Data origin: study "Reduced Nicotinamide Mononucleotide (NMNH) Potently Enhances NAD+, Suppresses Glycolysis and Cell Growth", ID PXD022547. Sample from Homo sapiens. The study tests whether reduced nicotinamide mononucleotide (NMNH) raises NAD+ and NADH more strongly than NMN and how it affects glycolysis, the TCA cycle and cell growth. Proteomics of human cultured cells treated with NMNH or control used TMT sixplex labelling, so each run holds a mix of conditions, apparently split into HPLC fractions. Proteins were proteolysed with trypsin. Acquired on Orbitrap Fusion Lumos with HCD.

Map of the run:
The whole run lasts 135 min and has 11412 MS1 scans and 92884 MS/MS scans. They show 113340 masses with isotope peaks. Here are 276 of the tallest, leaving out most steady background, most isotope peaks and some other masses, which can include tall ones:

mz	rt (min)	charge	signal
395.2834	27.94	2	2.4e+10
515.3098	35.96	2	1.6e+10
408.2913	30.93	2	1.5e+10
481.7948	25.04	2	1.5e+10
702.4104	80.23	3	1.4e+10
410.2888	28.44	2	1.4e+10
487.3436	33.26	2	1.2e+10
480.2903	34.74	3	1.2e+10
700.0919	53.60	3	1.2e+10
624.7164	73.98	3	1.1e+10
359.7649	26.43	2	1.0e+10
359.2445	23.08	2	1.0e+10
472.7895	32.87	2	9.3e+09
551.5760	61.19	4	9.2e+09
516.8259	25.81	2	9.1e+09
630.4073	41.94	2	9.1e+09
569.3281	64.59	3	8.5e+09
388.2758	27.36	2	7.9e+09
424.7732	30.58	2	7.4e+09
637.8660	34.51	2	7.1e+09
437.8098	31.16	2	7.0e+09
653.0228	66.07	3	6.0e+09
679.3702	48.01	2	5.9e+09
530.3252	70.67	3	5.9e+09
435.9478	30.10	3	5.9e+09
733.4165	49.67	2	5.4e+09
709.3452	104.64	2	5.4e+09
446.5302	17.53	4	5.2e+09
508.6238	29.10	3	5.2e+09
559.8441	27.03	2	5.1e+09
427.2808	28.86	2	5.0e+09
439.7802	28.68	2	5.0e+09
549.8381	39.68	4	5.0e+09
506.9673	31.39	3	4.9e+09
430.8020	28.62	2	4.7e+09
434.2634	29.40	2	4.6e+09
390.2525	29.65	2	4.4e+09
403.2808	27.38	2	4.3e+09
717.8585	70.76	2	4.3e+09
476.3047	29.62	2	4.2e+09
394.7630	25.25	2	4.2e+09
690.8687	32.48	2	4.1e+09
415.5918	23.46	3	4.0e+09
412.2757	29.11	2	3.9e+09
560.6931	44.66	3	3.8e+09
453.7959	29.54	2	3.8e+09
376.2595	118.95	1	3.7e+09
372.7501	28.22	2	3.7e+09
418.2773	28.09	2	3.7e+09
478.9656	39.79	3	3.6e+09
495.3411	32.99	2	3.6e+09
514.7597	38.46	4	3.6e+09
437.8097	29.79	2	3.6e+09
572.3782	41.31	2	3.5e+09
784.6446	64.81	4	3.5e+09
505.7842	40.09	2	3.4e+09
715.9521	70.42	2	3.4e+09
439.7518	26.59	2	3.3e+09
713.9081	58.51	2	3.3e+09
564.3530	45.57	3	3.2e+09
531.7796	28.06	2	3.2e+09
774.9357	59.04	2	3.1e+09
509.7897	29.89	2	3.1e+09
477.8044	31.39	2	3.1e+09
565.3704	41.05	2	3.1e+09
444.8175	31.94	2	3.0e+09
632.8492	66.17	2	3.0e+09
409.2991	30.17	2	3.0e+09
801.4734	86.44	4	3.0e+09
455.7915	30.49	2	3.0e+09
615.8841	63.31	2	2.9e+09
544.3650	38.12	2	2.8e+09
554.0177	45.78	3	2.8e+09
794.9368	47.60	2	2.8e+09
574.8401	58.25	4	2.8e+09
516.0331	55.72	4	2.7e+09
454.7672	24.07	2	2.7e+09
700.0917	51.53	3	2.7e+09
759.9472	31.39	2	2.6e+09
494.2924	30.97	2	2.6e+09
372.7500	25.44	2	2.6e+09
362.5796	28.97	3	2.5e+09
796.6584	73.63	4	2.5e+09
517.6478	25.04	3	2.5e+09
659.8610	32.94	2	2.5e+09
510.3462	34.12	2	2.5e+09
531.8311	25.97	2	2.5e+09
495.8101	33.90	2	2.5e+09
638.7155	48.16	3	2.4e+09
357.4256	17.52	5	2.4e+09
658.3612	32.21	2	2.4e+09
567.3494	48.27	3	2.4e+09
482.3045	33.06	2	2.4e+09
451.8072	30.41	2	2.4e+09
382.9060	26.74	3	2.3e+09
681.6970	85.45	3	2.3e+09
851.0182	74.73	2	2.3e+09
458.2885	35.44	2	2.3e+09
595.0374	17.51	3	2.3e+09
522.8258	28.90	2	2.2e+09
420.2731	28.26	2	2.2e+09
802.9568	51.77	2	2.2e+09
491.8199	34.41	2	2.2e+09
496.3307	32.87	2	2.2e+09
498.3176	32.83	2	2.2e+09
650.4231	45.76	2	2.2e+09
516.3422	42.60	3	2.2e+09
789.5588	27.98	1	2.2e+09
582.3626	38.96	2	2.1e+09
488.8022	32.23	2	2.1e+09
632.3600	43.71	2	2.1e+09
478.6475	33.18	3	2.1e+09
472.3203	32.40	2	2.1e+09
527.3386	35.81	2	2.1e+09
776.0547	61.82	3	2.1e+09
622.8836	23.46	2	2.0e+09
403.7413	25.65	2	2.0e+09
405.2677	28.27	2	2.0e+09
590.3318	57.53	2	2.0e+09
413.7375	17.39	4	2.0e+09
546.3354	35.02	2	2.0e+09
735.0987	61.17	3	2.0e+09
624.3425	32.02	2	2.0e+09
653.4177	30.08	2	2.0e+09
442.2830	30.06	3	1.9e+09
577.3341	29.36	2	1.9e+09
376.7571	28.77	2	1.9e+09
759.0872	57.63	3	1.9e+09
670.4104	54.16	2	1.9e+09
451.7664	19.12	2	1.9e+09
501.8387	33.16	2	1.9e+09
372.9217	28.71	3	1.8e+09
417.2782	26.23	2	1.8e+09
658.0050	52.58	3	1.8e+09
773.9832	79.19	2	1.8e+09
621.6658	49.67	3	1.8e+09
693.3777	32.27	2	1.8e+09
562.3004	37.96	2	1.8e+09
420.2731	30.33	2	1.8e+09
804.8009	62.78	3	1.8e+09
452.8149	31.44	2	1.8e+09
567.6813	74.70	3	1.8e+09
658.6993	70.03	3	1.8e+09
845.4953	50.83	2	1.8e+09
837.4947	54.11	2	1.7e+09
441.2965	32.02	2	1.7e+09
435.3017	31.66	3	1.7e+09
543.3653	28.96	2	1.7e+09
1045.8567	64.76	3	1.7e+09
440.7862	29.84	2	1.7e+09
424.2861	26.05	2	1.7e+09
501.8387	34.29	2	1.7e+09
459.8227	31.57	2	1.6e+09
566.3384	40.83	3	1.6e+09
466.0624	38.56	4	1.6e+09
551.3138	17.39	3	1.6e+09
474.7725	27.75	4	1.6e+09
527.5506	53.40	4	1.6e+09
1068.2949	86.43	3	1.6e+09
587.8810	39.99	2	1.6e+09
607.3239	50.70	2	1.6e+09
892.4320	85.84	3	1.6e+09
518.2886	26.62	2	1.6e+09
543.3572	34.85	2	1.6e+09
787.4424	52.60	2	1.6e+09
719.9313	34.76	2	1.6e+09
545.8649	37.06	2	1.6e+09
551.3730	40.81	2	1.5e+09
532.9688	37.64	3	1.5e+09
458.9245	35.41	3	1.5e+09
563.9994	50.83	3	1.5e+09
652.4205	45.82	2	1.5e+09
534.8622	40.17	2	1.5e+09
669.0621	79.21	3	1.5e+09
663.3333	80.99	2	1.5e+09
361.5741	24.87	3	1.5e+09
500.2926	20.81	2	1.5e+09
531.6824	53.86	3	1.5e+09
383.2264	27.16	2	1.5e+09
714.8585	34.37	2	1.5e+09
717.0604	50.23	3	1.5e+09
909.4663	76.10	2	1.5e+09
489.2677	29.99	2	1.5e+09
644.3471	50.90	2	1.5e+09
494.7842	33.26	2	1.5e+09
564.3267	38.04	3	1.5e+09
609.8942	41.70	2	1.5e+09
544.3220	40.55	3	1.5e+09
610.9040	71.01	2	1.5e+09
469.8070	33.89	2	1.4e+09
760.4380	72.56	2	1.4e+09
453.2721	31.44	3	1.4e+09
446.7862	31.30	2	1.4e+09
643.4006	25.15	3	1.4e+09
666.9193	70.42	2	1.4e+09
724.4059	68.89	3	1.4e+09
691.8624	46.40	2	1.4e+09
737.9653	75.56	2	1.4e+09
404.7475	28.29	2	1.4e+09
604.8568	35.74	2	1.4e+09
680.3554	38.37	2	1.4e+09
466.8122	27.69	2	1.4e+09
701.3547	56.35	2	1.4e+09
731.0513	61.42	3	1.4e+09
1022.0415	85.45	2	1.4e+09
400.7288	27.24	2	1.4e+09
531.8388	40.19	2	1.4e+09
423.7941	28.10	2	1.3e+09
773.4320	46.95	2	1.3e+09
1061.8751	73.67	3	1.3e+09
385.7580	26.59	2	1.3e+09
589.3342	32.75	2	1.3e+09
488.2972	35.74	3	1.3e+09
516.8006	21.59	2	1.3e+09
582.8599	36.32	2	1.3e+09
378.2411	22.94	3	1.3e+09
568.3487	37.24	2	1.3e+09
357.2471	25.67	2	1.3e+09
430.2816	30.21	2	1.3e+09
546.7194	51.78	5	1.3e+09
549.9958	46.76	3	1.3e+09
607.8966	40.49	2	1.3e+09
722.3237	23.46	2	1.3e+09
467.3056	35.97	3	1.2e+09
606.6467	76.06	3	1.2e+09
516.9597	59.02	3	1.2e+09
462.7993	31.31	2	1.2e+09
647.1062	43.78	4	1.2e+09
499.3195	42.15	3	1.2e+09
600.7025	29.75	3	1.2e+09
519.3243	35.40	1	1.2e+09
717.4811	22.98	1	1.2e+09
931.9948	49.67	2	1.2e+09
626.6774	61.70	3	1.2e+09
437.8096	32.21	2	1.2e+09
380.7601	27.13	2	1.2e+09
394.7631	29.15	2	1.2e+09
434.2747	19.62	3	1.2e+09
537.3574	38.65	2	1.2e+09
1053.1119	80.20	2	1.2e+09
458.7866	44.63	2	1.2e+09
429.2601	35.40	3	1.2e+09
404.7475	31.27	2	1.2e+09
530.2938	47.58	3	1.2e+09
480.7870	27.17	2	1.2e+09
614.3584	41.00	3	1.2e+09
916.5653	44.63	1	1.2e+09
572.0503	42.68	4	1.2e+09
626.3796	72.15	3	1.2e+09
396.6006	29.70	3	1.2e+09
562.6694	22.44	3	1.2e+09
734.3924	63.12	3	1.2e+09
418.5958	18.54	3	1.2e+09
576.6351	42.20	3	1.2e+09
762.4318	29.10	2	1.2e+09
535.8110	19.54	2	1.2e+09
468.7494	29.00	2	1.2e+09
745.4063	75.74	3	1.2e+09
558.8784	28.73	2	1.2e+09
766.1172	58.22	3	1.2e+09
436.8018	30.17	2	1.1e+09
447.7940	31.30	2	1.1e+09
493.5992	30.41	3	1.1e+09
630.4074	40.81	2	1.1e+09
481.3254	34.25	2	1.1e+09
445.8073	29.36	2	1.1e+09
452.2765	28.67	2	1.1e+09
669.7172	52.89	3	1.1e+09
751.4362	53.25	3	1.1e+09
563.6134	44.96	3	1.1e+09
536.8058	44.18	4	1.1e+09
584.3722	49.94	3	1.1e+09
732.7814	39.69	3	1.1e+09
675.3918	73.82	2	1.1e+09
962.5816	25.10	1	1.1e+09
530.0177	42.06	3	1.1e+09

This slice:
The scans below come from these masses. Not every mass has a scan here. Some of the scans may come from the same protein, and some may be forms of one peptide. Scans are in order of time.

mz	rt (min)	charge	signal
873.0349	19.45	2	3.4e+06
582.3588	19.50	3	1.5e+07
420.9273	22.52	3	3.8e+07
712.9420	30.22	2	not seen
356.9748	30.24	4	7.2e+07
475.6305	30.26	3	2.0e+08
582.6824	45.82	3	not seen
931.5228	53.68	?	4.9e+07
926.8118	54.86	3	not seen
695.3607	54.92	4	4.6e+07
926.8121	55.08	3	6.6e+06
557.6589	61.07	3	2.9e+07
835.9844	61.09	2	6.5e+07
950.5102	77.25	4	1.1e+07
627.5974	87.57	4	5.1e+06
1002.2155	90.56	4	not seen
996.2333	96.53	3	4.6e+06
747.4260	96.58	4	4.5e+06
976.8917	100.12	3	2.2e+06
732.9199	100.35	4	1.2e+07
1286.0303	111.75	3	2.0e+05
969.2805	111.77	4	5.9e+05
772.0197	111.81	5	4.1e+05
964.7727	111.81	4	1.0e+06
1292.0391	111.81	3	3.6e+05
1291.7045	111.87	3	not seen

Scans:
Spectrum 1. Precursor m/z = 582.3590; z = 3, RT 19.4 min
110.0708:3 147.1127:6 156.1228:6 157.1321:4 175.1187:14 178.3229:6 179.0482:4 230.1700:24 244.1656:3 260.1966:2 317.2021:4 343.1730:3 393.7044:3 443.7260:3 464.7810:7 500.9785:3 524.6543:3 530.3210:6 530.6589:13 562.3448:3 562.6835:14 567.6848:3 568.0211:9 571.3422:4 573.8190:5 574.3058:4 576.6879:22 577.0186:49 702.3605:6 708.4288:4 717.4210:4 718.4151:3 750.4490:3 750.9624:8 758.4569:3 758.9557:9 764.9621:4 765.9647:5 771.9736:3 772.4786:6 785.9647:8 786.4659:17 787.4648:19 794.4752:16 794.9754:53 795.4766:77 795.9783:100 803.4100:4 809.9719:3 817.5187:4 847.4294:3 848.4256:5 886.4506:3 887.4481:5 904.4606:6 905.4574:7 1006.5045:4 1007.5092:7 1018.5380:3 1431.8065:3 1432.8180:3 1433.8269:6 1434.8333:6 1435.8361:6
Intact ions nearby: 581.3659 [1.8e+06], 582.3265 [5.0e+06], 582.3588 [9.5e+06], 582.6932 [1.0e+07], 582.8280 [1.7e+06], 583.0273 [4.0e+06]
What it could be:
- [+229.1629]-TK[+229.1629]EGK[+229.1629]GPNAR: 90%
Source protein: Chromodomain-helicase-DNA-binding protein 4 (CHD4, Q14839)
Marked peaks: 175.1187 [y1]; 230.1700 [intact tag]; 343.1730 [y3-NH3]; 464.7810 [y7 2+]; 576.6879 [parent-NH3 3+]; 750.4490 [b8 2+]; 785.9647 [b9 2+]; 817.5187 [b3]

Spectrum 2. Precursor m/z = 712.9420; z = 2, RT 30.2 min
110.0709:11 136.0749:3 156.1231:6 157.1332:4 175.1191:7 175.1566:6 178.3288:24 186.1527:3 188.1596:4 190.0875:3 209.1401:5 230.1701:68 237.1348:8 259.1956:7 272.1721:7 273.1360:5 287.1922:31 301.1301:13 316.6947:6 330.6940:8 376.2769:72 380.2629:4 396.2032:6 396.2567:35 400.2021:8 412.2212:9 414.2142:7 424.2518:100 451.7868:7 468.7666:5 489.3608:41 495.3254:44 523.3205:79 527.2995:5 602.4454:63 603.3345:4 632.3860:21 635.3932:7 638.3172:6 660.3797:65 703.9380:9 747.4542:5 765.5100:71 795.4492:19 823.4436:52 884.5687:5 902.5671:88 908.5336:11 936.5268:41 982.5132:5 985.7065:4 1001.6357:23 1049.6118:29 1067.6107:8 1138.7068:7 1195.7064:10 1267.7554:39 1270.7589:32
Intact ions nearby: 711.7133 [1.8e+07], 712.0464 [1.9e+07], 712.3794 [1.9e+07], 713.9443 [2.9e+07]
What it could be:
- [+229.1629]-GHVHYLIK[+229.1629]: 99%
Source protein: Chromodomain-helicase-DNA-binding protein 4 (CHD4, Q14839)
Marked peaks: 110.0709 [immonium H]; 136.0749 [immonium Y]; 209.1401 [HV-CO internal]; 230.1701 [intact tag]; 237.1348 [HV internal]; 259.1956 [a1]; 273.1360 [HY-CO internal]; 287.1922 [b1]; 301.1301 [HY internal]; 330.6940 [b4 2+]; 376.2769 [y1]; 396.2567 [a2]; 400.2021 [VHY internal]; 412.2212 [b5 2+]; 414.2142 [HYL internal]; 424.2518 [b2]; 451.7868 [y5 2+]; 468.7666 [b6 2+]; 489.3608 [y2]; 495.3254 [a3]; 523.3205 [b3]; 527.2995 [HYLI internal]; 602.4454 [y3]; 632.3860 [a4]; 660.3797 [b4]; 703.9380 [parent-H2O 2+]; 765.5100 [y4]; 795.4492 [a5]; 823.4436 [b5]; 902.5671 [y5]; 908.5336 [a6]; 936.5268 [b6]; 1001.6357 [y6]; 1049.6118 [b7]; 1138.7068 [y7]

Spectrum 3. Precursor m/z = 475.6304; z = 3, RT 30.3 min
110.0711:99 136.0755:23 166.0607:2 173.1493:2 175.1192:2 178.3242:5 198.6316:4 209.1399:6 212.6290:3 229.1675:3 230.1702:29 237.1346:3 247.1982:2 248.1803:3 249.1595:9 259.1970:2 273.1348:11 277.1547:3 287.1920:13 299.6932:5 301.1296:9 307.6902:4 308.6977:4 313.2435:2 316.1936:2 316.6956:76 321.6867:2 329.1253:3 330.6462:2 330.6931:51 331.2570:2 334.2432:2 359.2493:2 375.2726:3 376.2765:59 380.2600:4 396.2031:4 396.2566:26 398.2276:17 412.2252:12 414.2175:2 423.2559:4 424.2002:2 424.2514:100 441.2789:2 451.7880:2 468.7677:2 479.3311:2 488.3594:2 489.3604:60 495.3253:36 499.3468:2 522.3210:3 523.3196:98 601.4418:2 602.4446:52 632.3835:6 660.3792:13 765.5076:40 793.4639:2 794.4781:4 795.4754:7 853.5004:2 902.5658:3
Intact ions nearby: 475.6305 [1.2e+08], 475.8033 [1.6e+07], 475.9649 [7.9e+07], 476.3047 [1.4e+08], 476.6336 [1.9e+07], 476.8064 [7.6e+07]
The same neutral mass as scan 2, in a different charge state and at about the same time. Shared peaks include scan 2's b5 2+, b6 2+, y1, y2, y3, y4, y5 and y5 2+.
What it could be:
- [+229.1629]-GHVHYLIK[+229.1629]: 99%
Source protein: Chromodomain-helicase-DNA-binding protein 4 (CHD4, Q14839)
Marked peaks: 110.0711 [immonium H]; 136.0755 [immonium Y]; 209.1399 [HV-CO internal]; 212.6290 [b2 2+]; 230.1702 [intact tag]; 237.1346 [HV internal]; 249.1595 [YL-CO internal]; 259.1970 [a1]; 273.1348 [HY-CO internal]; 277.1547 [YL internal]; 287.1920 [b1]; 301.1296 [HY internal]; 321.6867 [b4-H2O 2+]; 330.6931 [b4 2+]; 359.2493 [y1-NH3]; 376.2765 [y1]; 396.2566 [a2]; 412.2252 [b5 2+]; 414.2175 [HYL internal]; 424.2514 [b2]; 451.7880 [y5 2+]; 468.7677 [b6 2+]; 489.3604 [y2]; 495.3253 [a3]; 523.3196 [b3]; 602.4446 [y3]; 632.3835 [a4]; 660.3792 [b4]; 765.5076 [y4]; 902.5658 [y5]

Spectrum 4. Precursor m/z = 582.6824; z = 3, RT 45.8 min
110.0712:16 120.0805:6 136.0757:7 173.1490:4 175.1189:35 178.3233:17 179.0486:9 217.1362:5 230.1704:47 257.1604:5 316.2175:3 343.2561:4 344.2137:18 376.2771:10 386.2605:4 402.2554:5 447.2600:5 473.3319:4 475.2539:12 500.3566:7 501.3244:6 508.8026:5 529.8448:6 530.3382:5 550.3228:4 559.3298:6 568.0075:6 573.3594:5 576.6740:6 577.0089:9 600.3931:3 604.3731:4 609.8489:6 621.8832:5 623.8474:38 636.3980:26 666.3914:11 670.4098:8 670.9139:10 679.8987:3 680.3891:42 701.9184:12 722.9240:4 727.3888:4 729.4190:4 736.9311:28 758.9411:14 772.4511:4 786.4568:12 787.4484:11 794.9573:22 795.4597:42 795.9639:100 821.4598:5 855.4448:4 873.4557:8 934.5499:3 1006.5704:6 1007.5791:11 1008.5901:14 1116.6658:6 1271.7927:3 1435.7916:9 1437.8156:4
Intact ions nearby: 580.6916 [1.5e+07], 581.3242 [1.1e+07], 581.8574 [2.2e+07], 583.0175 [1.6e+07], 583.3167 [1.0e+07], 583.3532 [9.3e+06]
What it could be:
- [+229.1629]-NMPSK[+229.1629]TELIVR: 99%
Source protein: Chromodomain-helicase-DNA-binding protein 4 (CHD4, Q14839)
Marked peaks: 175.1189 [y1]; 230.1704 [intact tag]; 257.1604 [y2-NH3]; 316.2175 [a1]; 344.2137 [b1]; 447.2600 [a2]; 475.2539 [b2]; 500.3566 [y4]; 508.8026 [b5 2+]; 550.3228 [b6-H2O 2+]; 559.3298 [b6 2+]; 576.6740 [parent-H2O 3+]; 577.0089 [parent-NH3 3+]; 623.8474 [b7 2+]; 636.3980 [y9 2+]; 680.3891 [b8 2+]; 701.9184 [y10 2+]; 736.9311 [b9 2+]; 1271.7927 [y9]

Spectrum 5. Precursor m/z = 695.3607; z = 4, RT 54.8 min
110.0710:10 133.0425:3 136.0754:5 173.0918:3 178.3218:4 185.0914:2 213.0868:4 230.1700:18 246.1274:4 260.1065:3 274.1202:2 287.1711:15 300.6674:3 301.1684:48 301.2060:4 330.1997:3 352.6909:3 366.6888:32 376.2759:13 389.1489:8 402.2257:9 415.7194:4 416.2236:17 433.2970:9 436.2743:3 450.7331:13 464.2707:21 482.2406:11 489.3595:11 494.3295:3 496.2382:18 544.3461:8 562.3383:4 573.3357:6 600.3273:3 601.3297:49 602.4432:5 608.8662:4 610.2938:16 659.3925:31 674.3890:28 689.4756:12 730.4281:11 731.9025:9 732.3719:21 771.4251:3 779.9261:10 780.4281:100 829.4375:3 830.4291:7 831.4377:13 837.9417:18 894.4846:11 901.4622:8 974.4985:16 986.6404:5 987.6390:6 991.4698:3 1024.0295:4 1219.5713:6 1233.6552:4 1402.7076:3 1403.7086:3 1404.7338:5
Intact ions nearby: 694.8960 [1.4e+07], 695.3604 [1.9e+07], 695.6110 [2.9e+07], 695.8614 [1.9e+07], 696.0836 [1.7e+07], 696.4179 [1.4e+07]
What it could be:
- [+229.1629]-AYHMVC[+57.0215]LDPDMEK[+229.1629]APEGK[+229.1629]: 99%
Source protein: Chromodomain-helicase-DNA-binding protein 4 (CHD4, Q14839)
Marked peaks: 110.0710 [immonium H]; 133.0425 [immonium C(cam)]; 136.0754 [immonium Y]; 185.0914 [DP-CO internal]; 213.0868 [DP internal]; 230.1700 [intact tag]; 246.1274 [C[+57.0215]L-CO internal]; 260.1065 [VC[+57.0215] internal]; 274.1202 [C[+57.0215]L internal]; 301.1684 [b3 2+]; 301.2060 [b1]; 330.1997 [y4 2+]; 366.6888 [b4 2+]; 376.2759 [y1]; 389.1489 [C[+57.0215]LD internal]; 416.2236 [b5 2+]; 433.2970 [y2]; 436.2743 [a2]; 464.2707 [b2]; 496.2382 [b6 2+]; 544.3461 [y6 2+]; 562.3383 [y3]; 573.3357 [a3]; 601.3297 [b3]; 608.8662 [y7 2+]; 610.2938 [b8 2+]; 659.3925 [y4]; 674.3890 [y8 2+]; 730.4281 [y5]; 731.9025 [y9 2+]; 732.3719 [b4]; 771.4251 [y10-H2O 2+]; 780.4281 [y10 2+]; 830.4291 [PDMEK[+229.1629] internal]; 831.4377 [b5]; 837.9417 [y11 2+]; 894.4846 [y12 2+]; 901.4622 [PDMEK[+229.1629]A internal]; 974.4985 [y13 2+]; 991.4698 [b6]; 1024.0295 [y14 2+]; 1219.5713 [b8]

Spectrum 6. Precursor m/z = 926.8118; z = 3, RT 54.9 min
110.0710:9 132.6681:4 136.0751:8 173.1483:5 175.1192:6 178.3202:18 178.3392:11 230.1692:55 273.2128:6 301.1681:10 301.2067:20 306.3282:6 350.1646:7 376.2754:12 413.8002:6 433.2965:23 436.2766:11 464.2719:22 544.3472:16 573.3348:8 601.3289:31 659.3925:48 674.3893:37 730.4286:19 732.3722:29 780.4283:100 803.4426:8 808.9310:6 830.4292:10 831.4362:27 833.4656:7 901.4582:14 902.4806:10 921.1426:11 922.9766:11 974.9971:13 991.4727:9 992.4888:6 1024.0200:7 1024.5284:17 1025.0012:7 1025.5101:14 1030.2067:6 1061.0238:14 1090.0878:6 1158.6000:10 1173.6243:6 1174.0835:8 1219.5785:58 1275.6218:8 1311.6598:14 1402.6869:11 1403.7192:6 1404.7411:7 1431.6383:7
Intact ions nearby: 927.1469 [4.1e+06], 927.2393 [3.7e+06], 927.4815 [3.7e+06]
Same neutral mass as scan 5, at another charge and at about the same time. Shared peaks include scan 5's b8, y1, y2, y4, y5, y6 2+, y8 2+ and y10 2+.
What it could be:
- [+229.1629]-AYHMVC[+57.0215]LDPDMEK[+229.1629]APEGK[+229.1629]: 99%
Source protein: Chromodomain-helicase-DNA-binding protein 4 (CHD4, Q14839)
Marked peaks: 110.0710 [immonium H]; 136.0751 [immonium Y]; 230.1692 [intact tag]; 273.2128 [a1]; 301.1681 [b3 2+]; 301.2067 [b1]; 376.2754 [y1]; 433.2965 [y2]; 436.2766 [a2]; 464.2719 [b2]; 544.3472 [y6 2+]; 573.3348 [a3]; 601.3289 [b3]; 659.3925 [y4]; 674.3893 [y8 2+]; 730.4286 [y5]; 732.3722 [b4]; 780.4283 [y10 2+]; 803.4426 [a5]; 830.4292 [PDMEK[+229.1629] internal]; 831.4362 [b5]; 901.4582 [PDMEK[+229.1629]A internal]; 921.1426 [parent-NH3 3+]; 991.4727 [b6]; 1025.0012 [b13 2+]; 1025.5101 [b13 2+ isotope]; 1219.5785 [b8]

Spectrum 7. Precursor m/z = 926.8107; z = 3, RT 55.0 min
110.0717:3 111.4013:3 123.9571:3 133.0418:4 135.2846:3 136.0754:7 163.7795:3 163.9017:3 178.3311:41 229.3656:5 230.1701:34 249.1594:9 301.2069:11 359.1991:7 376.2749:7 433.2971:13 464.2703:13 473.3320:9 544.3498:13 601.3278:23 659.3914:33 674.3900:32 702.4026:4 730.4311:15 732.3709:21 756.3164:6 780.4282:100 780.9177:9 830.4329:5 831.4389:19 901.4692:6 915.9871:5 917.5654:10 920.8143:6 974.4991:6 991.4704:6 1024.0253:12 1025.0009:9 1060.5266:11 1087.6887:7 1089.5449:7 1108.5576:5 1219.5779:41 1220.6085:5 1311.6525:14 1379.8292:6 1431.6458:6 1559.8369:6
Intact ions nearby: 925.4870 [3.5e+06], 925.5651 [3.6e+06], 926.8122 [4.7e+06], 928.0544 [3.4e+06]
Same precursor as scan 6 and at about the same time. Recurring here: scan 6's b13 2+, y1, y2, y4, y5, y6 2+, y8 2+ and y10 2+.
What it could be:
- [+229.1629]-AYHMVC[+57.0215]LDPDMEK[+229.1629]APEGK[+229.1629]: 99%
Source protein: Chromodomain-helicase-DNA-binding protein 4 (CHD4, Q14839)
Marked peaks: 110.0717 [immonium H]; 133.0418 [immonium C(cam)]; 136.0754 [immonium Y]; 230.1701 [intact tag]; 301.2069 [b1]; 376.2749 [y1]; 433.2971 [y2]; 464.2703 [b2]; 544.3498 [y6 2+]; 601.3278 [b3]; 659.3914 [y4]; 674.3900 [y8 2+]; 730.4311 [y5]; 732.3709 [b4]; 780.4282 [y10 2+]; 830.4329 [PDMEK[+229.1629] internal]; 831.4389 [b5]; 901.4692 [PDMEK[+229.1629]A internal]; 920.8143 [parent-H2O 3+]; 974.4991 [y13 2+]; 991.4704 [b6]; 1024.0253 [y14 2+]; 1025.0009 [b13 2+]; 1060.5266 [b14 2+]; 1087.6887 [y6]; 1089.5449 [y15 2+]; 1219.5779 [b8]; 1431.6458 [b10]; 1559.8369 [y10]

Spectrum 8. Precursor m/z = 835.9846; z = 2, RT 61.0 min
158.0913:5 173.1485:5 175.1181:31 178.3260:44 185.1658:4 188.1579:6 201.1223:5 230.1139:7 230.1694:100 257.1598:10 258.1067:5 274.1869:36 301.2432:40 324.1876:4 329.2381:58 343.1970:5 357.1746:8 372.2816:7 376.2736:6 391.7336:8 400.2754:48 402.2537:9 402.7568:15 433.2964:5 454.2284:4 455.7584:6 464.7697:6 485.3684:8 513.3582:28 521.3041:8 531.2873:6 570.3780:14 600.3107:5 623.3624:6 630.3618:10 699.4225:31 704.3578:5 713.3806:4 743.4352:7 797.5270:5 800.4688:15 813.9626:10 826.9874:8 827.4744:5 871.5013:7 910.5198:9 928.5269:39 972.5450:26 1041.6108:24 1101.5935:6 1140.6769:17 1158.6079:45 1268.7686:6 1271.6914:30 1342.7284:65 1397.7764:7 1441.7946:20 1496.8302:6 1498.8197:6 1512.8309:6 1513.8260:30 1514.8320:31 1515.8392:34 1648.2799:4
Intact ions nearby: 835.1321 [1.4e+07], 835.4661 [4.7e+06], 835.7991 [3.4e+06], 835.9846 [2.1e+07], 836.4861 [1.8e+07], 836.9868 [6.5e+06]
What it could be:
- [+229.1629]-VALGETQLVQEVR: 99%
Source protein: Probable RNA-binding protein 19 (RBM19, Q9Y4C8)
Marked peaks: 158.0913 [y1-NH3]; 175.1181 [y1]; 230.1139 [TQ internal]; 230.1694 [intact tag]; 257.1598 [y2-NH3]; 258.1067 [QE internal]; 274.1869 [y2]; 301.2432 [a1]; 329.2381 [b1]; 343.1970 [TQL internal]; 357.1746 [VQE internal]; 372.2816 [a2]; 400.2754 [b2]; 485.3684 [a3]; 513.3582 [b3]; 531.2873 [y4]; 570.3780 [b4]; 630.3618 [y5]; 699.4225 [b5]; 743.4352 [y6]; 800.4688 [b6]; 827.4744 [parent-NH3 2+]; 871.5013 [y7]; 910.5198 [b7-H2O]; 928.5269 [b7]; 972.5450 [y8]; 1041.6108 [b8]; 1101.5935 [y9]; 1140.6769 [b9]; 1158.6079 [y10]; 1271.6914 [y11]; 1342.7284 [y12]; 1397.7764 [b11]

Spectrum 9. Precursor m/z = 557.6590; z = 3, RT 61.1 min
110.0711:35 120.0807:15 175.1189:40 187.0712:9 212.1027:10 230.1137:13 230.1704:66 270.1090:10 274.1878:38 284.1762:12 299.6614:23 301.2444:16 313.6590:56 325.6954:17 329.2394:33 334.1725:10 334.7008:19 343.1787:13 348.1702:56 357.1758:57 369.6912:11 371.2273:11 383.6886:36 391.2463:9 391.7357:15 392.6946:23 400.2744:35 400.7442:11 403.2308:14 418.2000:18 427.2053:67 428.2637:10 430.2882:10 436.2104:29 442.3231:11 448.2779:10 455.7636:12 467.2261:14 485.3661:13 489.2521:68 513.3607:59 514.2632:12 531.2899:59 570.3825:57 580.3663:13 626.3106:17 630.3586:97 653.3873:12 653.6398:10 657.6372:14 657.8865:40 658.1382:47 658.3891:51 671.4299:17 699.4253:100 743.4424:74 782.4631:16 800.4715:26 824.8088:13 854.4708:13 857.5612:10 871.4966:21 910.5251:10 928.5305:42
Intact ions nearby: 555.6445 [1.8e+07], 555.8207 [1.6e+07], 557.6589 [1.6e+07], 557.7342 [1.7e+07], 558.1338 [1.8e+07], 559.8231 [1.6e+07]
Same neutral mass as scan 8, in a different charge state and at about the same time. The peaks in common include scan 8's b6, b7, y1, y2, y4, y5, y6 and y7.
What it could be:
- [+229.1629]-VALGETQLVQEVR: 99%
Source protein: Probable RNA-binding protein 19 (RBM19, Q9Y4C8)
Marked peaks: 175.1189 [y1]; 187.0712 [GE internal]; 212.1027 [TQ-H2O internal]; 230.1137 [TQ internal]; 230.1704 [intact tag]; 274.1878 [y2]; 301.2444 [a1]; 329.2394 [b1]; 357.1758 [VQE internal]; 400.2744 [b2]; 403.2308 [y3]; 485.3661 [a3]; 513.3607 [b3]; 514.2632 [y4-NH3]; 531.2899 [y4]; 570.3825 [b4]; 630.3586 [y5]; 671.4299 [a5]; 699.4253 [b5]; 743.4424 [y6]; 782.4631 [b6-H2O]; 800.4715 [b6]; 854.4708 [y7-NH3]; 871.4966 [y7]; 910.5251 [b7-H2O]; 928.5305 [b7]

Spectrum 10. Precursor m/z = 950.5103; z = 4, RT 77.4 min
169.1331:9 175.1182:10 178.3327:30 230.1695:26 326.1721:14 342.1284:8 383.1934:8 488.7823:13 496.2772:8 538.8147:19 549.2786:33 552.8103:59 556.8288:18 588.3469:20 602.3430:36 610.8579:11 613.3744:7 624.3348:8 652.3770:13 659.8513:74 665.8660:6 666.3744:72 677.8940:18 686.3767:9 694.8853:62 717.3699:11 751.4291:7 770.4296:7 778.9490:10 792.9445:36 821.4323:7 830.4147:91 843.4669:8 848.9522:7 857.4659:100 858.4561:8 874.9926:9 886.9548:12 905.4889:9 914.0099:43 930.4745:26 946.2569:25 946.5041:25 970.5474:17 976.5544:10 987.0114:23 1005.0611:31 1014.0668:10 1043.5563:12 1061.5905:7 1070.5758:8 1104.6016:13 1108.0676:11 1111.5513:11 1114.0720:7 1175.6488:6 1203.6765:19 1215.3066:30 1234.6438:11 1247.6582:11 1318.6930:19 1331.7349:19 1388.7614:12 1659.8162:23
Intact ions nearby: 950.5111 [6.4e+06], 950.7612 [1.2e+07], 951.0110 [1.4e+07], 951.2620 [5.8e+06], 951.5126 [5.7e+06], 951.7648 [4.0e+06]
What it could be:
- [+229.1629]-MK[+229.1629]EEQVQGPVELLSIPEDAPEK[+229.1629]DWTSR: 99%
Source protein: ESF1 homolog (ESF1, Q9H501)
Marked peaks: 175.1182 [y1]; 230.1695 [intact tag]; 326.1721 [PVE internal]; 342.1284 [PED internal]; 383.1934 [GPVE internal]; 488.7823 [b4 2+]; 549.2786 [y4]; 552.8103 [b5 2+]; 602.3430 [b6 2+]; 624.3348 [y8 2+]; 659.8513 [y9 2+]; 666.3744 [b7 2+]; 686.3767 [b8-NH3 2+]; 694.8853 [b8 2+]; 717.3699 [y10 2+]; 792.9445 [b10 2+]; 830.4147 [y12 2+]; 848.9522 [b11-NH3 2+]; 857.4659 [b11 2+]; 886.9548 [y13 2+]; 905.4889 [b12-NH3 2+]; 914.0099 [b12 2+]; 930.4745 [y14 2+]; 946.2569 [parent-NH3 4+]; 946.5041 [parent-NH3 4+ isotope]; 970.5474 [b13 2+]; 976.5544 [b4]; 987.0114 [y15 2+]; 1005.0611 [b14-H2O 2+]; 1014.0668 [b14 2+]; 1043.5563 [y16 2+]; 1061.5905 [b15-H2O 2+]; 1104.6016 [b5]; 1108.0676 [y17 2+]; 1203.6765 [b6]; 1234.6438 [y20 2+]; 1247.6582 [y8]; 1318.6930 [y9]; 1331.7349 [b7]; 1388.7614 [b8]; 1659.8162 [y12]

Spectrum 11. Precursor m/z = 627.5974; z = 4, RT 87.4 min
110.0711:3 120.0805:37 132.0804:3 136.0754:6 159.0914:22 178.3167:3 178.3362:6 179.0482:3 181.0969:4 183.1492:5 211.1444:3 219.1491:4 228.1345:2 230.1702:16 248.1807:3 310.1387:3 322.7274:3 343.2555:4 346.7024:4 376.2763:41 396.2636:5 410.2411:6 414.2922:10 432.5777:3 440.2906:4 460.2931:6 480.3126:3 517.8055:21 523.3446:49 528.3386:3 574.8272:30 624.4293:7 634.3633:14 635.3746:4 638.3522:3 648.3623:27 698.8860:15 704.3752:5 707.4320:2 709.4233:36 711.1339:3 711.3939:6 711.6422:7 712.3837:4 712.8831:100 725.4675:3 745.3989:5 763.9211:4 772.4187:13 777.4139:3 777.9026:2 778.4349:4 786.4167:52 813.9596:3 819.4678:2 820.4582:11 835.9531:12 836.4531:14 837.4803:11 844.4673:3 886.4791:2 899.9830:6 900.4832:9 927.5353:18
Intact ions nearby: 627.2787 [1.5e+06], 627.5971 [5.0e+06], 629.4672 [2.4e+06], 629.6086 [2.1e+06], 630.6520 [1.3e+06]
What it could be:
- [+229.1629]-GK[+229.1629]FQDNFEFVQWFK[+229.1629]: 99%
Source protein: Microtubule-associated protein RP/EB family member 1 (MAPRE1, Q15691)
Marked peaks: 120.0805 [immonium F]; 159.0914 [immonium W]; 228.1345 [VQ internal]; 230.1702 [intact tag]; 322.7274 [b2 2+]; 346.7024 [y3-NH3 2+]; 376.2763 [y1]; 396.2636 [b3 2+]; 460.2931 [b4 2+]; 517.8055 [b5 2+]; 523.3446 [y2]; 574.8272 [b6 2+]; 648.3623 [b7 2+]; 704.3752 [b8-NH3 2+]; 709.4233 [y3]; 712.8831 [b8 2+]; 777.4139 [b9-H2O 2+]; 777.9026 [b9-NH3 2+]; 786.4167 [b9 2+]; 819.4678 [y4-H2O]; 820.4582 [y4-NH3]; 835.9531 [b10 2+]; 836.4531 [b10 2+ isotope]; 837.4803 [y4]; 899.9830 [b11 2+]; 900.4832 [b11 2+ isotope]

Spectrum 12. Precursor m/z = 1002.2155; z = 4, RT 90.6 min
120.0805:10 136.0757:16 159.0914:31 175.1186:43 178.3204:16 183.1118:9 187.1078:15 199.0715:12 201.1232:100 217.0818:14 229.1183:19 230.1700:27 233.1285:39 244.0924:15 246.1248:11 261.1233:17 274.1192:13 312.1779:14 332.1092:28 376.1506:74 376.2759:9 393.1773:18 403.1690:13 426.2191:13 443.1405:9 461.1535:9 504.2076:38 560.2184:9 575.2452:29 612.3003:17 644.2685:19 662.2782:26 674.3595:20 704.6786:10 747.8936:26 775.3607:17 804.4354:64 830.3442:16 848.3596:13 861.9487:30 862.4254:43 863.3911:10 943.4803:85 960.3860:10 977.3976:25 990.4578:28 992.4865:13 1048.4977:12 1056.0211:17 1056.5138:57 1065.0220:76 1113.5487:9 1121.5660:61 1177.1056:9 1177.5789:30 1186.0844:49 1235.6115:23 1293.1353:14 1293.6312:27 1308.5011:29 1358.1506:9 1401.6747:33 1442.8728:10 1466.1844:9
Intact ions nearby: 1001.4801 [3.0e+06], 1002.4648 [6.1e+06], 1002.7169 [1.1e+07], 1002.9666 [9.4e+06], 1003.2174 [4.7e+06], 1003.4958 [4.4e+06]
What it could be:
- DLPYDQASWESEDVEIQDYDLFK[+229.1629]QSYWNHR: 99%
Source protein: Chromodomain-helicase-DNA-binding protein 4 (CHD4, Q14839)
Marked peaks: 120.0805 [immonium F]; 136.0757 [immonium Y]; 159.0914 [immonium W]; 175.1186 [y1]; 199.0715 [ES-H2O internal]; 201.1232 [a2]; 217.0818 [ES internal]; 229.1183 [b2]; 230.1700 [intact tag]; 233.1285 [PY-CO internal]; 244.0924 [DQ internal]; 246.1248 [SW-CO internal]; 261.1233 [PY internal]; 274.1192 [SW internal]; 312.1779 [y2]; 332.1092 [SED internal]; 376.1506 [PYD internal]; 426.2191 [y3]; 461.1535 [ESED internal]; 504.2076 [PYDQ internal]; 575.2452 [PYDQA internal]; 612.3003 [y4]; 662.2782 [PYDQAS internal]; 674.3595 [y8 2+]; 747.8936 [y9 2+]; 775.3607 [y5]; 804.4354 [y10 2+]; 861.9487 [y11 2+]; 862.4254 [y18 3+]; 943.4803 [y12 2+]; 990.4578 [y7]; 992.4865 [y13-NH3 2+]; 1056.0211 [y14-H2O 2+]; 1056.5138 [y14-NH3 2+]; 1065.0220 [y14 2+]; 1121.5660 [y15 2+]; 1177.5789 [y16-NH3 2+]; 1186.0844 [y16 2+]; 1235.6115 [y17 2+]; 1293.1353 [y18 2+]; 1293.6312 [y18 2+ isotope]

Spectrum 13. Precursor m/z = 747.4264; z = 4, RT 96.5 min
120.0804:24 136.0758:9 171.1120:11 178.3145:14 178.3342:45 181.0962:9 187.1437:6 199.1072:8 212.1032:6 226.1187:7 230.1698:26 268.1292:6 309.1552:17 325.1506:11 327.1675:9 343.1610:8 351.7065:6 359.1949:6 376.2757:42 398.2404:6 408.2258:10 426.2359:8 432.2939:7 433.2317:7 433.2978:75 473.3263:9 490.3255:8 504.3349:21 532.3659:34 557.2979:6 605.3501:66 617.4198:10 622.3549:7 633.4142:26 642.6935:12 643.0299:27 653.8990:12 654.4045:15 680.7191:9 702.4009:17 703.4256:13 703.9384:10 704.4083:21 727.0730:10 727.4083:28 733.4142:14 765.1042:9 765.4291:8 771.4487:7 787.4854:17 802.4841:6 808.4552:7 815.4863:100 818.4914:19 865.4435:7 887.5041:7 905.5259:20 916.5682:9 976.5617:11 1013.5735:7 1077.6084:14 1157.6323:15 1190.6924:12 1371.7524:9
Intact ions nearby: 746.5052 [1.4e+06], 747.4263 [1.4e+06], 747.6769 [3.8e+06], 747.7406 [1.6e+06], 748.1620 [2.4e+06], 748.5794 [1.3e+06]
What it could be:
- [+229.1629]-FLDPLPTSGITPGATVLTASGQTVGK[+229.1629]: 99%
Source protein: Iron-sulfur cluster assembly factor IBA57, mitochondrial (IBA57, Q5T440)
Marked peaks: 120.0804 [immonium F]; 171.1120 [GI internal]; 181.0962 [PT-H2O internal]; 199.1072 [PT internal]; 226.1187 [PGA internal]; 230.1698 [intact tag]; 327.1675 [TPGA internal]; 343.1610 [PTSG internal]; 359.1949 [TSGI internal]; 376.2757 [y1]; 426.2359 [PGATV internal]; 433.2978 [y2]; 490.3255 [b2]; 532.3659 [y3]; 605.3501 [b3]; 633.4142 [y4]; 702.4009 [b4]; 787.4854 [a5]; 808.4552 [y15 2+]; 815.4863 [b5]; 818.4914 [y6]; 905.5259 [y7]; 976.5617 [y8]; 1077.6084 [y9]; 1157.6323 [b9]; 1190.6924 [y10]

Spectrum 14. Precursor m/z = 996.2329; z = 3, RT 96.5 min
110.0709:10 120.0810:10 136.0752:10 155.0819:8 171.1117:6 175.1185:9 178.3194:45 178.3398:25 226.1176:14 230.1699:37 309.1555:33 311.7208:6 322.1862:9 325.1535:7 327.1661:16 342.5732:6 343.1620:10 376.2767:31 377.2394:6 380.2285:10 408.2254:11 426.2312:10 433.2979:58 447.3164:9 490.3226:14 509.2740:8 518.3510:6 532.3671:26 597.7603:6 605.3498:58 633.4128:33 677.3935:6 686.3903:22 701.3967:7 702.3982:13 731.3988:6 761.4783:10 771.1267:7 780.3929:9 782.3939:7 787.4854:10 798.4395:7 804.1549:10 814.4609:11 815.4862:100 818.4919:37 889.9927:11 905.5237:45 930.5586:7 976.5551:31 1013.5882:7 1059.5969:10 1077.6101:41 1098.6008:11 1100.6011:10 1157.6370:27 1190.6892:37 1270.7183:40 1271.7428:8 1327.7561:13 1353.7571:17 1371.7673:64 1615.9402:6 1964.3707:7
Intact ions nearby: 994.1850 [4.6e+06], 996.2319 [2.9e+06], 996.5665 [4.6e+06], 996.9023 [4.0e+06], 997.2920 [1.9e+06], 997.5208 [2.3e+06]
The same neutral mass as scan 13, at another charge and at about the same time. The peaks in common include scan 13's y2, y3, y4, y6, y7, y8, y9 and y10.
What it could be:
- [+229.1629]-FLDPLPTSGITPGATVLTASGQTVGK[+229.1629]: 99%
Source protein: Iron-sulfur cluster assembly factor IBA57, mitochondrial (IBA57, Q5T440)
Marked peaks: 120.0810 [immonium F]; 155.0819 [PG internal]; 171.1117 [GI internal]; 226.1176 [PGA internal]; 230.1699 [intact tag]; 327.1661 [TPGA internal]; 343.1620 [PTSG internal]; 376.2767 [y1]; 377.2394 [b1]; 426.2312 [PGATV internal]; 433.2979 [y2]; 490.3226 [b2]; 532.3671 [y3]; 605.3498 [b3]; 633.4128 [y4]; 702.3982 [b4]; 761.4783 [y5]; 815.4862 [b5]; 818.4919 [y6]; 905.5237 [y7]; 976.5551 [y8]; 1013.5882 [b7]; 1059.5969 [y9-H2O]; 1077.6101 [y9]; 1100.6011 [b8]; 1157.6370 [b9]; 1190.6892 [y10]; 1270.7183 [b10]; 1271.7428 [y11-H2O]; 1353.7571 [b11-H2O]; 1371.7673 [b11]; 1615.9402 [y15]

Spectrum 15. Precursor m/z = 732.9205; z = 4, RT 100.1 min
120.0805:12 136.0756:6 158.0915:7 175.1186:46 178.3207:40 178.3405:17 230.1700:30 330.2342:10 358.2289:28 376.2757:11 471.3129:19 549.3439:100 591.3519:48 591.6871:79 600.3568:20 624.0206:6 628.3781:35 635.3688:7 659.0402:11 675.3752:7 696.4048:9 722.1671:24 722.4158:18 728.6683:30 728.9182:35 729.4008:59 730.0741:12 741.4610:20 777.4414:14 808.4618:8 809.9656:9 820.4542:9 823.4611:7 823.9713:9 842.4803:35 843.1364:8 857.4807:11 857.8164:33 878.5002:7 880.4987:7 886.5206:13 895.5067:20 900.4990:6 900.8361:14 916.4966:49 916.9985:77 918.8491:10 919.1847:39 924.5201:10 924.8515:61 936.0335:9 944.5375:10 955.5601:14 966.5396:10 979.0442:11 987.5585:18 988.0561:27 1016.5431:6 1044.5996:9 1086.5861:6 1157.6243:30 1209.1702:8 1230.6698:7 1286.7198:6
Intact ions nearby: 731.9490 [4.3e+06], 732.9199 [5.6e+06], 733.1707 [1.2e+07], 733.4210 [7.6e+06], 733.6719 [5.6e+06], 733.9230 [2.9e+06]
What it could be:
- [+229.1629]-QLEELLSDMK[+229.1629]ADVTRLPATIAR: 99%
Source protein: Chromodomain-helicase-DNA-binding protein 4 (CHD4, Q14839)
Marked peaks: 158.0915 [y1-NH3]; 175.1186 [y1]; 230.1700 [intact tag]; 330.2342 [a1]; 358.2289 [b1]; 471.3129 [b2]; 549.3439 [y10 2+]; 591.3519 [y14 3+]; 591.6871 [y14 3+ isotope]; 600.3568 [b3]; 628.3781 [y6]; 696.4048 [y17 3+]; 728.6683 [parent-NH3 4+]; 728.9182 [parent-NH3 4+ isotope]; 729.4008 [b4]; 730.0741 [b15 3+]; 741.4610 [y7]; 823.4611 [b10 2+]; 842.4803 [b5]; 857.4807 [b19 3+]; 857.8164 [y21 3+]; 886.5206 [y14 2+]; 916.4966 [b12 2+]; 916.9985 [b12 2+ isotope]; 918.8491 [b21 3+]; 955.5601 [b6]; 979.0442 [y16-NH3 2+]; 987.5585 [y16 2+]; 988.0561 [y16 2+ isotope]; 1016.5431 [b14 2+]; 1157.6243 [b8]

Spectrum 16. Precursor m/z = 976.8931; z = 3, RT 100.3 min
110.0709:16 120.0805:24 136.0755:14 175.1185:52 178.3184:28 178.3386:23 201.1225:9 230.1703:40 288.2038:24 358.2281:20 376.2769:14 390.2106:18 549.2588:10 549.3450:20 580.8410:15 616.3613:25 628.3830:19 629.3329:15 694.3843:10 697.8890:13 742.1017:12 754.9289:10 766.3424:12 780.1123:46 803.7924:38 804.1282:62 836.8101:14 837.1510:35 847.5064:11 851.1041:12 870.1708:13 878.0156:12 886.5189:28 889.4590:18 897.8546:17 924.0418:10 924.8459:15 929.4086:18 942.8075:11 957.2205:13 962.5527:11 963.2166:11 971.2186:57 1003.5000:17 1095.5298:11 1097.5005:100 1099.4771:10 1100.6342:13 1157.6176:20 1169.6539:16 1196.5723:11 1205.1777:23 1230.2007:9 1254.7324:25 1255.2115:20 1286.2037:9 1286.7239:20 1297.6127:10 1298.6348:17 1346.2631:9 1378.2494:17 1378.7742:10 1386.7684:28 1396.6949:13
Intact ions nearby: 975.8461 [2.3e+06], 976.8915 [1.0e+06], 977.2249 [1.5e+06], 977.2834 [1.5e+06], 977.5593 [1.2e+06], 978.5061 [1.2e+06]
The same neutral mass as scan 15, at another charge and at about the same time. Shared peaks include scan 15's b1, b8, y1, y6, y10 2+ and y14 2+.
What it could be:
- [+229.1629]-QLEELLSDMK[+229.1629]ADVTRLPATIAR: 90%
Source protein: Chromodomain-helicase-DNA-binding protein 4 (CHD4, Q14839)
Marked peaks: 175.1185 [y1]; 230.1703 [intact tag]; 358.2281 [b1]; 549.3450 [y10 2+]; 628.3830 [y6]; 878.0156 [y14-NH3 2+]; 886.5189 [y14 2+]; 971.2186 [parent-NH3 3+]; 1100.6342 [y18 2+]; 1157.6176 [b8]; 1286.2037 [y21 2+]

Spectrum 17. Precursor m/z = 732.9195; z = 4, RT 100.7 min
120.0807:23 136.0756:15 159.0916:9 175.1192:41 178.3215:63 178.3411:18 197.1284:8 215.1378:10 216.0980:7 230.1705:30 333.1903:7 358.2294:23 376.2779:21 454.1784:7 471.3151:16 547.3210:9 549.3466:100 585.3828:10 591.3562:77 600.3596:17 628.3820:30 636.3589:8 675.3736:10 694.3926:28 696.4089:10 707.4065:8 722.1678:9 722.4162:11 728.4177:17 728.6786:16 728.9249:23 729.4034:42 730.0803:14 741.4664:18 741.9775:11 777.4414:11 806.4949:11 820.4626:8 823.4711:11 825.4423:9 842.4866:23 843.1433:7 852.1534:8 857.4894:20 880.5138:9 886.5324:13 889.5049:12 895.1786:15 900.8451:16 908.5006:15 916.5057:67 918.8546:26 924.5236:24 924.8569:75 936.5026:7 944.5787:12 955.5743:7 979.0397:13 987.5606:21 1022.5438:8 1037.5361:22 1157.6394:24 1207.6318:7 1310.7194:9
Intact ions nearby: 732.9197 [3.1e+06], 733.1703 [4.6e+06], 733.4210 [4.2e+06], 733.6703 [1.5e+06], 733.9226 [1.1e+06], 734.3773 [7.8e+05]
The same precursor as scan 15. The peaks in common include scan 15's y1, y6, y7, y10 2+, y14 2+, y14 3+, y16 2+ and y17 3+.
What it could be:
- [+229.1629]-QLEELLSDMK[+229.1629]ADVTRLPATIAR: 99%
Source protein: Chromodomain-helicase-DNA-binding protein 4 (CHD4, Q14839)
Marked peaks: 175.1192 [y1]; 230.1705 [intact tag]; 358.2294 [b1]; 471.3151 [b2]; 549.3466 [y10 2+]; 591.3562 [y14 3+]; 600.3596 [b3]; 628.3820 [y6]; 675.3736 [DMK[+229.1629]A internal]; 696.4089 [y17 3+]; 728.4177 [parent-H2O 4+]; 728.6786 [parent-NH3 4+]; 728.9249 [parent-NH3 4+ isotope]; 729.4034 [b4]; 730.0803 [b15 3+]; 741.4664 [y7]; 823.4711 [b10 2+]; 842.4866 [b5]; 857.4894 [b19 3+]; 886.5324 [y14 2+]; 895.1786 [b20 3+]; 916.5057 [b12 2+]; 918.8546 [b21 3+]; 955.5743 [b6]; 979.0397 [y16-NH3 2+]; 987.5606 [y16 2+]; 1157.6394 [b8]

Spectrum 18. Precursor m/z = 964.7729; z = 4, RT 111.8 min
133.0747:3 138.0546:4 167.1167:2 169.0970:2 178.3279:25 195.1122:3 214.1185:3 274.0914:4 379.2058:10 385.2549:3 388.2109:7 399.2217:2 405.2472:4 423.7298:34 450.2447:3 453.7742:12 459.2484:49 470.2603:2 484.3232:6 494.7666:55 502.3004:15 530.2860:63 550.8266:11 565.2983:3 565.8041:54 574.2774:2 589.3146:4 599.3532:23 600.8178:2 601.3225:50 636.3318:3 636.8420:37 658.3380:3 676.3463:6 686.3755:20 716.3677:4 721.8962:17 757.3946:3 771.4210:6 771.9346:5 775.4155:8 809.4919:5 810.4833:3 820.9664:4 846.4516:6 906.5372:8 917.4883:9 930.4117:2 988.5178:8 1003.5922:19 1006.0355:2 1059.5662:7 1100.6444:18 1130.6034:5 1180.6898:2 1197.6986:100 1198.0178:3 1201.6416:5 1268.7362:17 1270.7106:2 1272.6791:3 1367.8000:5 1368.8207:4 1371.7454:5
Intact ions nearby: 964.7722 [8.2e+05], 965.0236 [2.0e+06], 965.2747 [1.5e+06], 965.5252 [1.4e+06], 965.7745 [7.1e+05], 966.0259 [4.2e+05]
What it could be:
- [+229.1629]-GSSGASVAAAAAAAVAVVESMVTATEVAPPPPPVEVPIR: 99%
Source protein: Chromodomain-helicase-DNA-binding protein 4 (CHD4, Q14839)
Marked peaks: 214.1185 [AAA internal]; 385.2549 [y3]; 399.2217 [AVVE internal]; 405.2472 [y7 2+]; 453.7742 [y8 2+]; 484.3232 [y4]; 502.3004 [y9 2+]; 550.8266 [y10 2+]; 589.3146 [b5]; 599.3532 [y11 2+]; 658.3380 [b6-H2O]; 676.3463 [b6]; 775.4155 [b7]; 809.4919 [y7]; 846.4516 [b8]; 906.5372 [y8]; 917.4883 [b9]; 988.5178 [b10]; 1003.5922 [y9]; 1059.5662 [b11]; 1100.6444 [y10]; 1130.6034 [b12]; 1197.6986 [y11]; 1201.6416 [b13]; 1268.7362 [y12]; 1272.6791 [b14]; 1367.8000 [y13]; 1371.7454 [b15]

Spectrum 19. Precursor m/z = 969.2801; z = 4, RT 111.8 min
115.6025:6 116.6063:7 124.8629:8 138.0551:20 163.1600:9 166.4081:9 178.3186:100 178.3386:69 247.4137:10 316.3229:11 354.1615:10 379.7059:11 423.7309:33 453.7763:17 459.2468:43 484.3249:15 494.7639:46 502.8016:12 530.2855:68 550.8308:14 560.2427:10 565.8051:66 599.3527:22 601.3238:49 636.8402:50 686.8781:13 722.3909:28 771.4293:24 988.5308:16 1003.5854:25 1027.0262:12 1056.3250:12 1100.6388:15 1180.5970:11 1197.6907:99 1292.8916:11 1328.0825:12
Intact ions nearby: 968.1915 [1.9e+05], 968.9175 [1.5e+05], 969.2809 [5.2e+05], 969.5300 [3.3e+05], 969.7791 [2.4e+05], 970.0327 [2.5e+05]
What it could be:
- [+229.1629]-GSSGASVAAAAAAAVAVVESM[+15.9949]VTATEVAPPPPPVEVPIR picked at isotope +2: 60%
Source protein: Chromodomain-helicase-DNA-binding protein 4 (CHD4, Q14839), if the peptide is right
Marked peaks: 453.7763 [y8 2+]; 484.3249 [y4]; 550.8308 [y10 2+]; 599.3527 [y11 2+]; 988.5308 [b10]; 1003.5854 [y9]; 1100.6388 [y10]; 1197.6907 [y11]

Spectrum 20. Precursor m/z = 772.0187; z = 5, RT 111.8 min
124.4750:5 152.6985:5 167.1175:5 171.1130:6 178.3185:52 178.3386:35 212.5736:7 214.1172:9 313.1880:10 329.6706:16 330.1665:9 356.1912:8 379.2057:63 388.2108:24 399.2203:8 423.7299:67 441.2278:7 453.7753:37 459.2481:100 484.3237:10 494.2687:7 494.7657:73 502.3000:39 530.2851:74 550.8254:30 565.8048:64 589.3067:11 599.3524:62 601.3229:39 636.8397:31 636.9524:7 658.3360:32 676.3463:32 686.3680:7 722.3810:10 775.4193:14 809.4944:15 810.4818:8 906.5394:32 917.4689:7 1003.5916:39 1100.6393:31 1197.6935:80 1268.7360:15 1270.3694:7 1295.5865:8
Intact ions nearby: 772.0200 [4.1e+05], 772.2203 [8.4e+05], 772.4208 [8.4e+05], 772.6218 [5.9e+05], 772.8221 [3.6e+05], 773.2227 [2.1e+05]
The same neutral mass as scan 18, in a different charge state and at about the same time. Shared peaks include that scan's y8 2+, y9, y9 2+, y10, y10 2+, y11, y11 2+ and y12.
What it could be:
- [+229.1629]-GSSGASVAAAAAAAVAVVESMVTATEVAPPPPPVEVPIR: 90%
Source protein: Chromodomain-helicase-DNA-binding protein 4 (CHD4, Q14839)
Marked peaks: 214.1172 [AAA internal]; 313.1880 [VAAA internal]; 330.1665 [TEV internal]; 399.2203 [AVVE internal]; 453.7753 [y8 2+]; 484.3237 [y4]; 502.3000 [y9 2+]; 550.8254 [y10 2+]; 599.3524 [y11 2+]; 658.3360 [b6-H2O]; 676.3463 [b6]; 775.4193 [b7]; 809.4944 [y7]; 906.5394 [y8]; 1003.5916 [y9]; 1100.6393 [y10]; 1197.6935 [y11]; 1268.7360 [y12]

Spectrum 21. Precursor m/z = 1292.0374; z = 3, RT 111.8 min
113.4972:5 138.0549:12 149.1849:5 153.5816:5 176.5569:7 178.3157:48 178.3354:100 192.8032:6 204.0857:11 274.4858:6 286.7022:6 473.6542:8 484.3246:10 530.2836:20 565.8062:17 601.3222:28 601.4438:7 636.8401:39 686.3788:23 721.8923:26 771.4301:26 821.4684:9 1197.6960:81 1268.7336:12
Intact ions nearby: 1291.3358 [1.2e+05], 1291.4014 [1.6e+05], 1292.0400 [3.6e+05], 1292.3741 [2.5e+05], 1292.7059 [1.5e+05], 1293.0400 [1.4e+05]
What it could be:
- [+229.1629]-GSSGASVAAAAAAAVAVVESM[+15.9949]VTATEVAPPPPPVEVPIR picked at isotope +2: 60%
Source protein: Chromodomain-helicase-DNA-binding protein 4 (CHD4, Q14839), if the peptide is right
Marked peaks: 484.3246 [y4]; 1197.6960 [y11]; 1268.7336 [y12]

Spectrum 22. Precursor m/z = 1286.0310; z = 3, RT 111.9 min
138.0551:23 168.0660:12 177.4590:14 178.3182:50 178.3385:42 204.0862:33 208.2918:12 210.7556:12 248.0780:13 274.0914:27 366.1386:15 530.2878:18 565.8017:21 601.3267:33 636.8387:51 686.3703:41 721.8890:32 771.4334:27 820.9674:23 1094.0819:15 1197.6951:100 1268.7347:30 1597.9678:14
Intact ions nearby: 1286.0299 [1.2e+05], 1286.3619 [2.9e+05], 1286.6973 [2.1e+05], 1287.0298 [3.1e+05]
What it could be:
- [+229.1629]-GSSGASVAAAAAAAVAVVESMVTATEVAPPPPPVEVPIR: 60%
Source protein: Chromodomain-helicase-DNA-binding protein 4 (CHD4, Q14839), if the peptide is right
Marked peaks: 1197.6951 [y11]; 1268.7347 [y12]

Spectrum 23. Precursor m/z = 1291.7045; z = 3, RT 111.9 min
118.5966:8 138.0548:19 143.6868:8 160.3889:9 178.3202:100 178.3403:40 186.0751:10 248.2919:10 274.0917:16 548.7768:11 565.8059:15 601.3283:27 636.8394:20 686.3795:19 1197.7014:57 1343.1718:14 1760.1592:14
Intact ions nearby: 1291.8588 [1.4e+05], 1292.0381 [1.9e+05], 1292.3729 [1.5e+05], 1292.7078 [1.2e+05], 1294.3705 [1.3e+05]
What it could be:
- [+229.1629]-GSSGASVAAAAAAAVAVVESM[+15.9949]VTATEVAPPPPPVEVPIR picked at isotope +1: 60%
Source protein: Chromodomain-helicase-DNA-binding protein 4 (CHD4, Q14839), if the peptide is right
Marked peaks: 1197.7014 [y11]

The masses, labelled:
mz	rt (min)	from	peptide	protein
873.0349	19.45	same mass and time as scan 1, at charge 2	[+229.1629]-TK[+229.1629]EGK[+229.1629]GPNAR	CHD4
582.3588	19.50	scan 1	[+229.1629]-TK[+229.1629]EGK[+229.1629]GPNAR	CHD4
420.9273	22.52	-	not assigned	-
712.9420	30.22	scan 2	[+229.1629]-GHVHYLIK[+229.1629]	CHD4
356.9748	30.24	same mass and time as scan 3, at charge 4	[+229.1629]-GHVHYLIK[+229.1629]	CHD4
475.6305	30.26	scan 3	[+229.1629]-GHVHYLIK[+229.1629]	CHD4
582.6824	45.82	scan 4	[+229.1629]-NMPSK[+229.1629]TELIVR	CHD4
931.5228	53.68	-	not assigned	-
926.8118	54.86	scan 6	[+229.1629]-AYHMVC[+57.0215]LDPDMEK[+229.1629]APEGK[+229.1629]	CHD4
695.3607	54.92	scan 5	[+229.1629]-AYHMVC[+57.0215]LDPDMEK[+229.1629]APEGK[+229.1629]	CHD4
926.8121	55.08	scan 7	[+229.1629]-AYHMVC[+57.0215]LDPDMEK[+229.1629]APEGK[+229.1629]	CHD4
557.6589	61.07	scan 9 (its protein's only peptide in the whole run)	[+229.1629]-VALGETQLVQEVR	RBM19 (rests on one peptide)
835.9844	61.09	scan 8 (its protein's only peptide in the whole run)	[+229.1629]-VALGETQLVQEVR	RBM19 (rests on one peptide)
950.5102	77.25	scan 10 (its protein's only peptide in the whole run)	[+229.1629]-MK[+229.1629]EEQVQGPVELLSIPEDAPEK[+229.1629]DWTSR	ESF1 (rests on one peptide)
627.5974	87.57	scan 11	[+229.1629]-GK[+229.1629]FQDNFEFVQWFK[+229.1629]	MAPRE1
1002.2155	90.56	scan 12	DLPYDQASWESEDVEIQDYDLFK[+229.1629]QSYWNHR	CHD4
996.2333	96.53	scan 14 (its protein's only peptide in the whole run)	[+229.1629]-FLDPLPTSGITPGATVLTASGQTVGK[+229.1629]	IBA57 (rests on one peptide)
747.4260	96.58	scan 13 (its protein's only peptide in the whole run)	[+229.1629]-FLDPLPTSGITPGATVLTASGQTVGK[+229.1629]	IBA57 (rests on one peptide)
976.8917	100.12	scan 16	[+229.1629]-QLEELLSDMK[+229.1629]ADVTRLPATIAR	CHD4
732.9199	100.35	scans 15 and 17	[+229.1629]-QLEELLSDMK[+229.1629]ADVTRLPATIAR	CHD4
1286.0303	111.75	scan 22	[+229.1629]-GSSGASVAAAAAAAVAVVESMVTATEVAPPPPPVEVPIR (uncertain)	CHD4, if the peptide is right
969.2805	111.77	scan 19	[+229.1629]-GSSGASVAAAAAAAVAVVESM[+15.9949]VTATEVAPPPPPVEVPIR picked at isotope +2 (uncertain)	CHD4, if the peptide is right
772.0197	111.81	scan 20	[+229.1629]-GSSGASVAAAAAAAVAVVESMVTATEVAPPPPPVEVPIR	CHD4
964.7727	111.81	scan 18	[+229.1629]-GSSGASVAAAAAAAVAVVESMVTATEVAPPPPPVEVPIR	CHD4
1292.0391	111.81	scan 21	[+229.1629]-GSSGASVAAAAAAAVAVVESM[+15.9949]VTATEVAPPPPPVEVPIR picked at isotope +2 (uncertain)	CHD4, if the peptide is right
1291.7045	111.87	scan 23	[+229.1629]-GSSGASVAAAAAAAVAVVESM[+15.9949]VTATEVAPPPPPVEVPIR picked at isotope +1 (uncertain)	CHD4, if the peptide is right

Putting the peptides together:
- Scans 1, 2, 3, 4, 5, 6, 7, 12, 15, 16, 17, 18 and 20: 7 peptides of Chromodomain-helicase-DNA-binding protein 4 (CHD4, Q14839). These scans cover residues 220-258, 262-271, 391-408, 636-643, 646-675, 965-975 and 1856-1877 of its 1912 residues. Scans 19, 21, 22 and 23 may belong here too.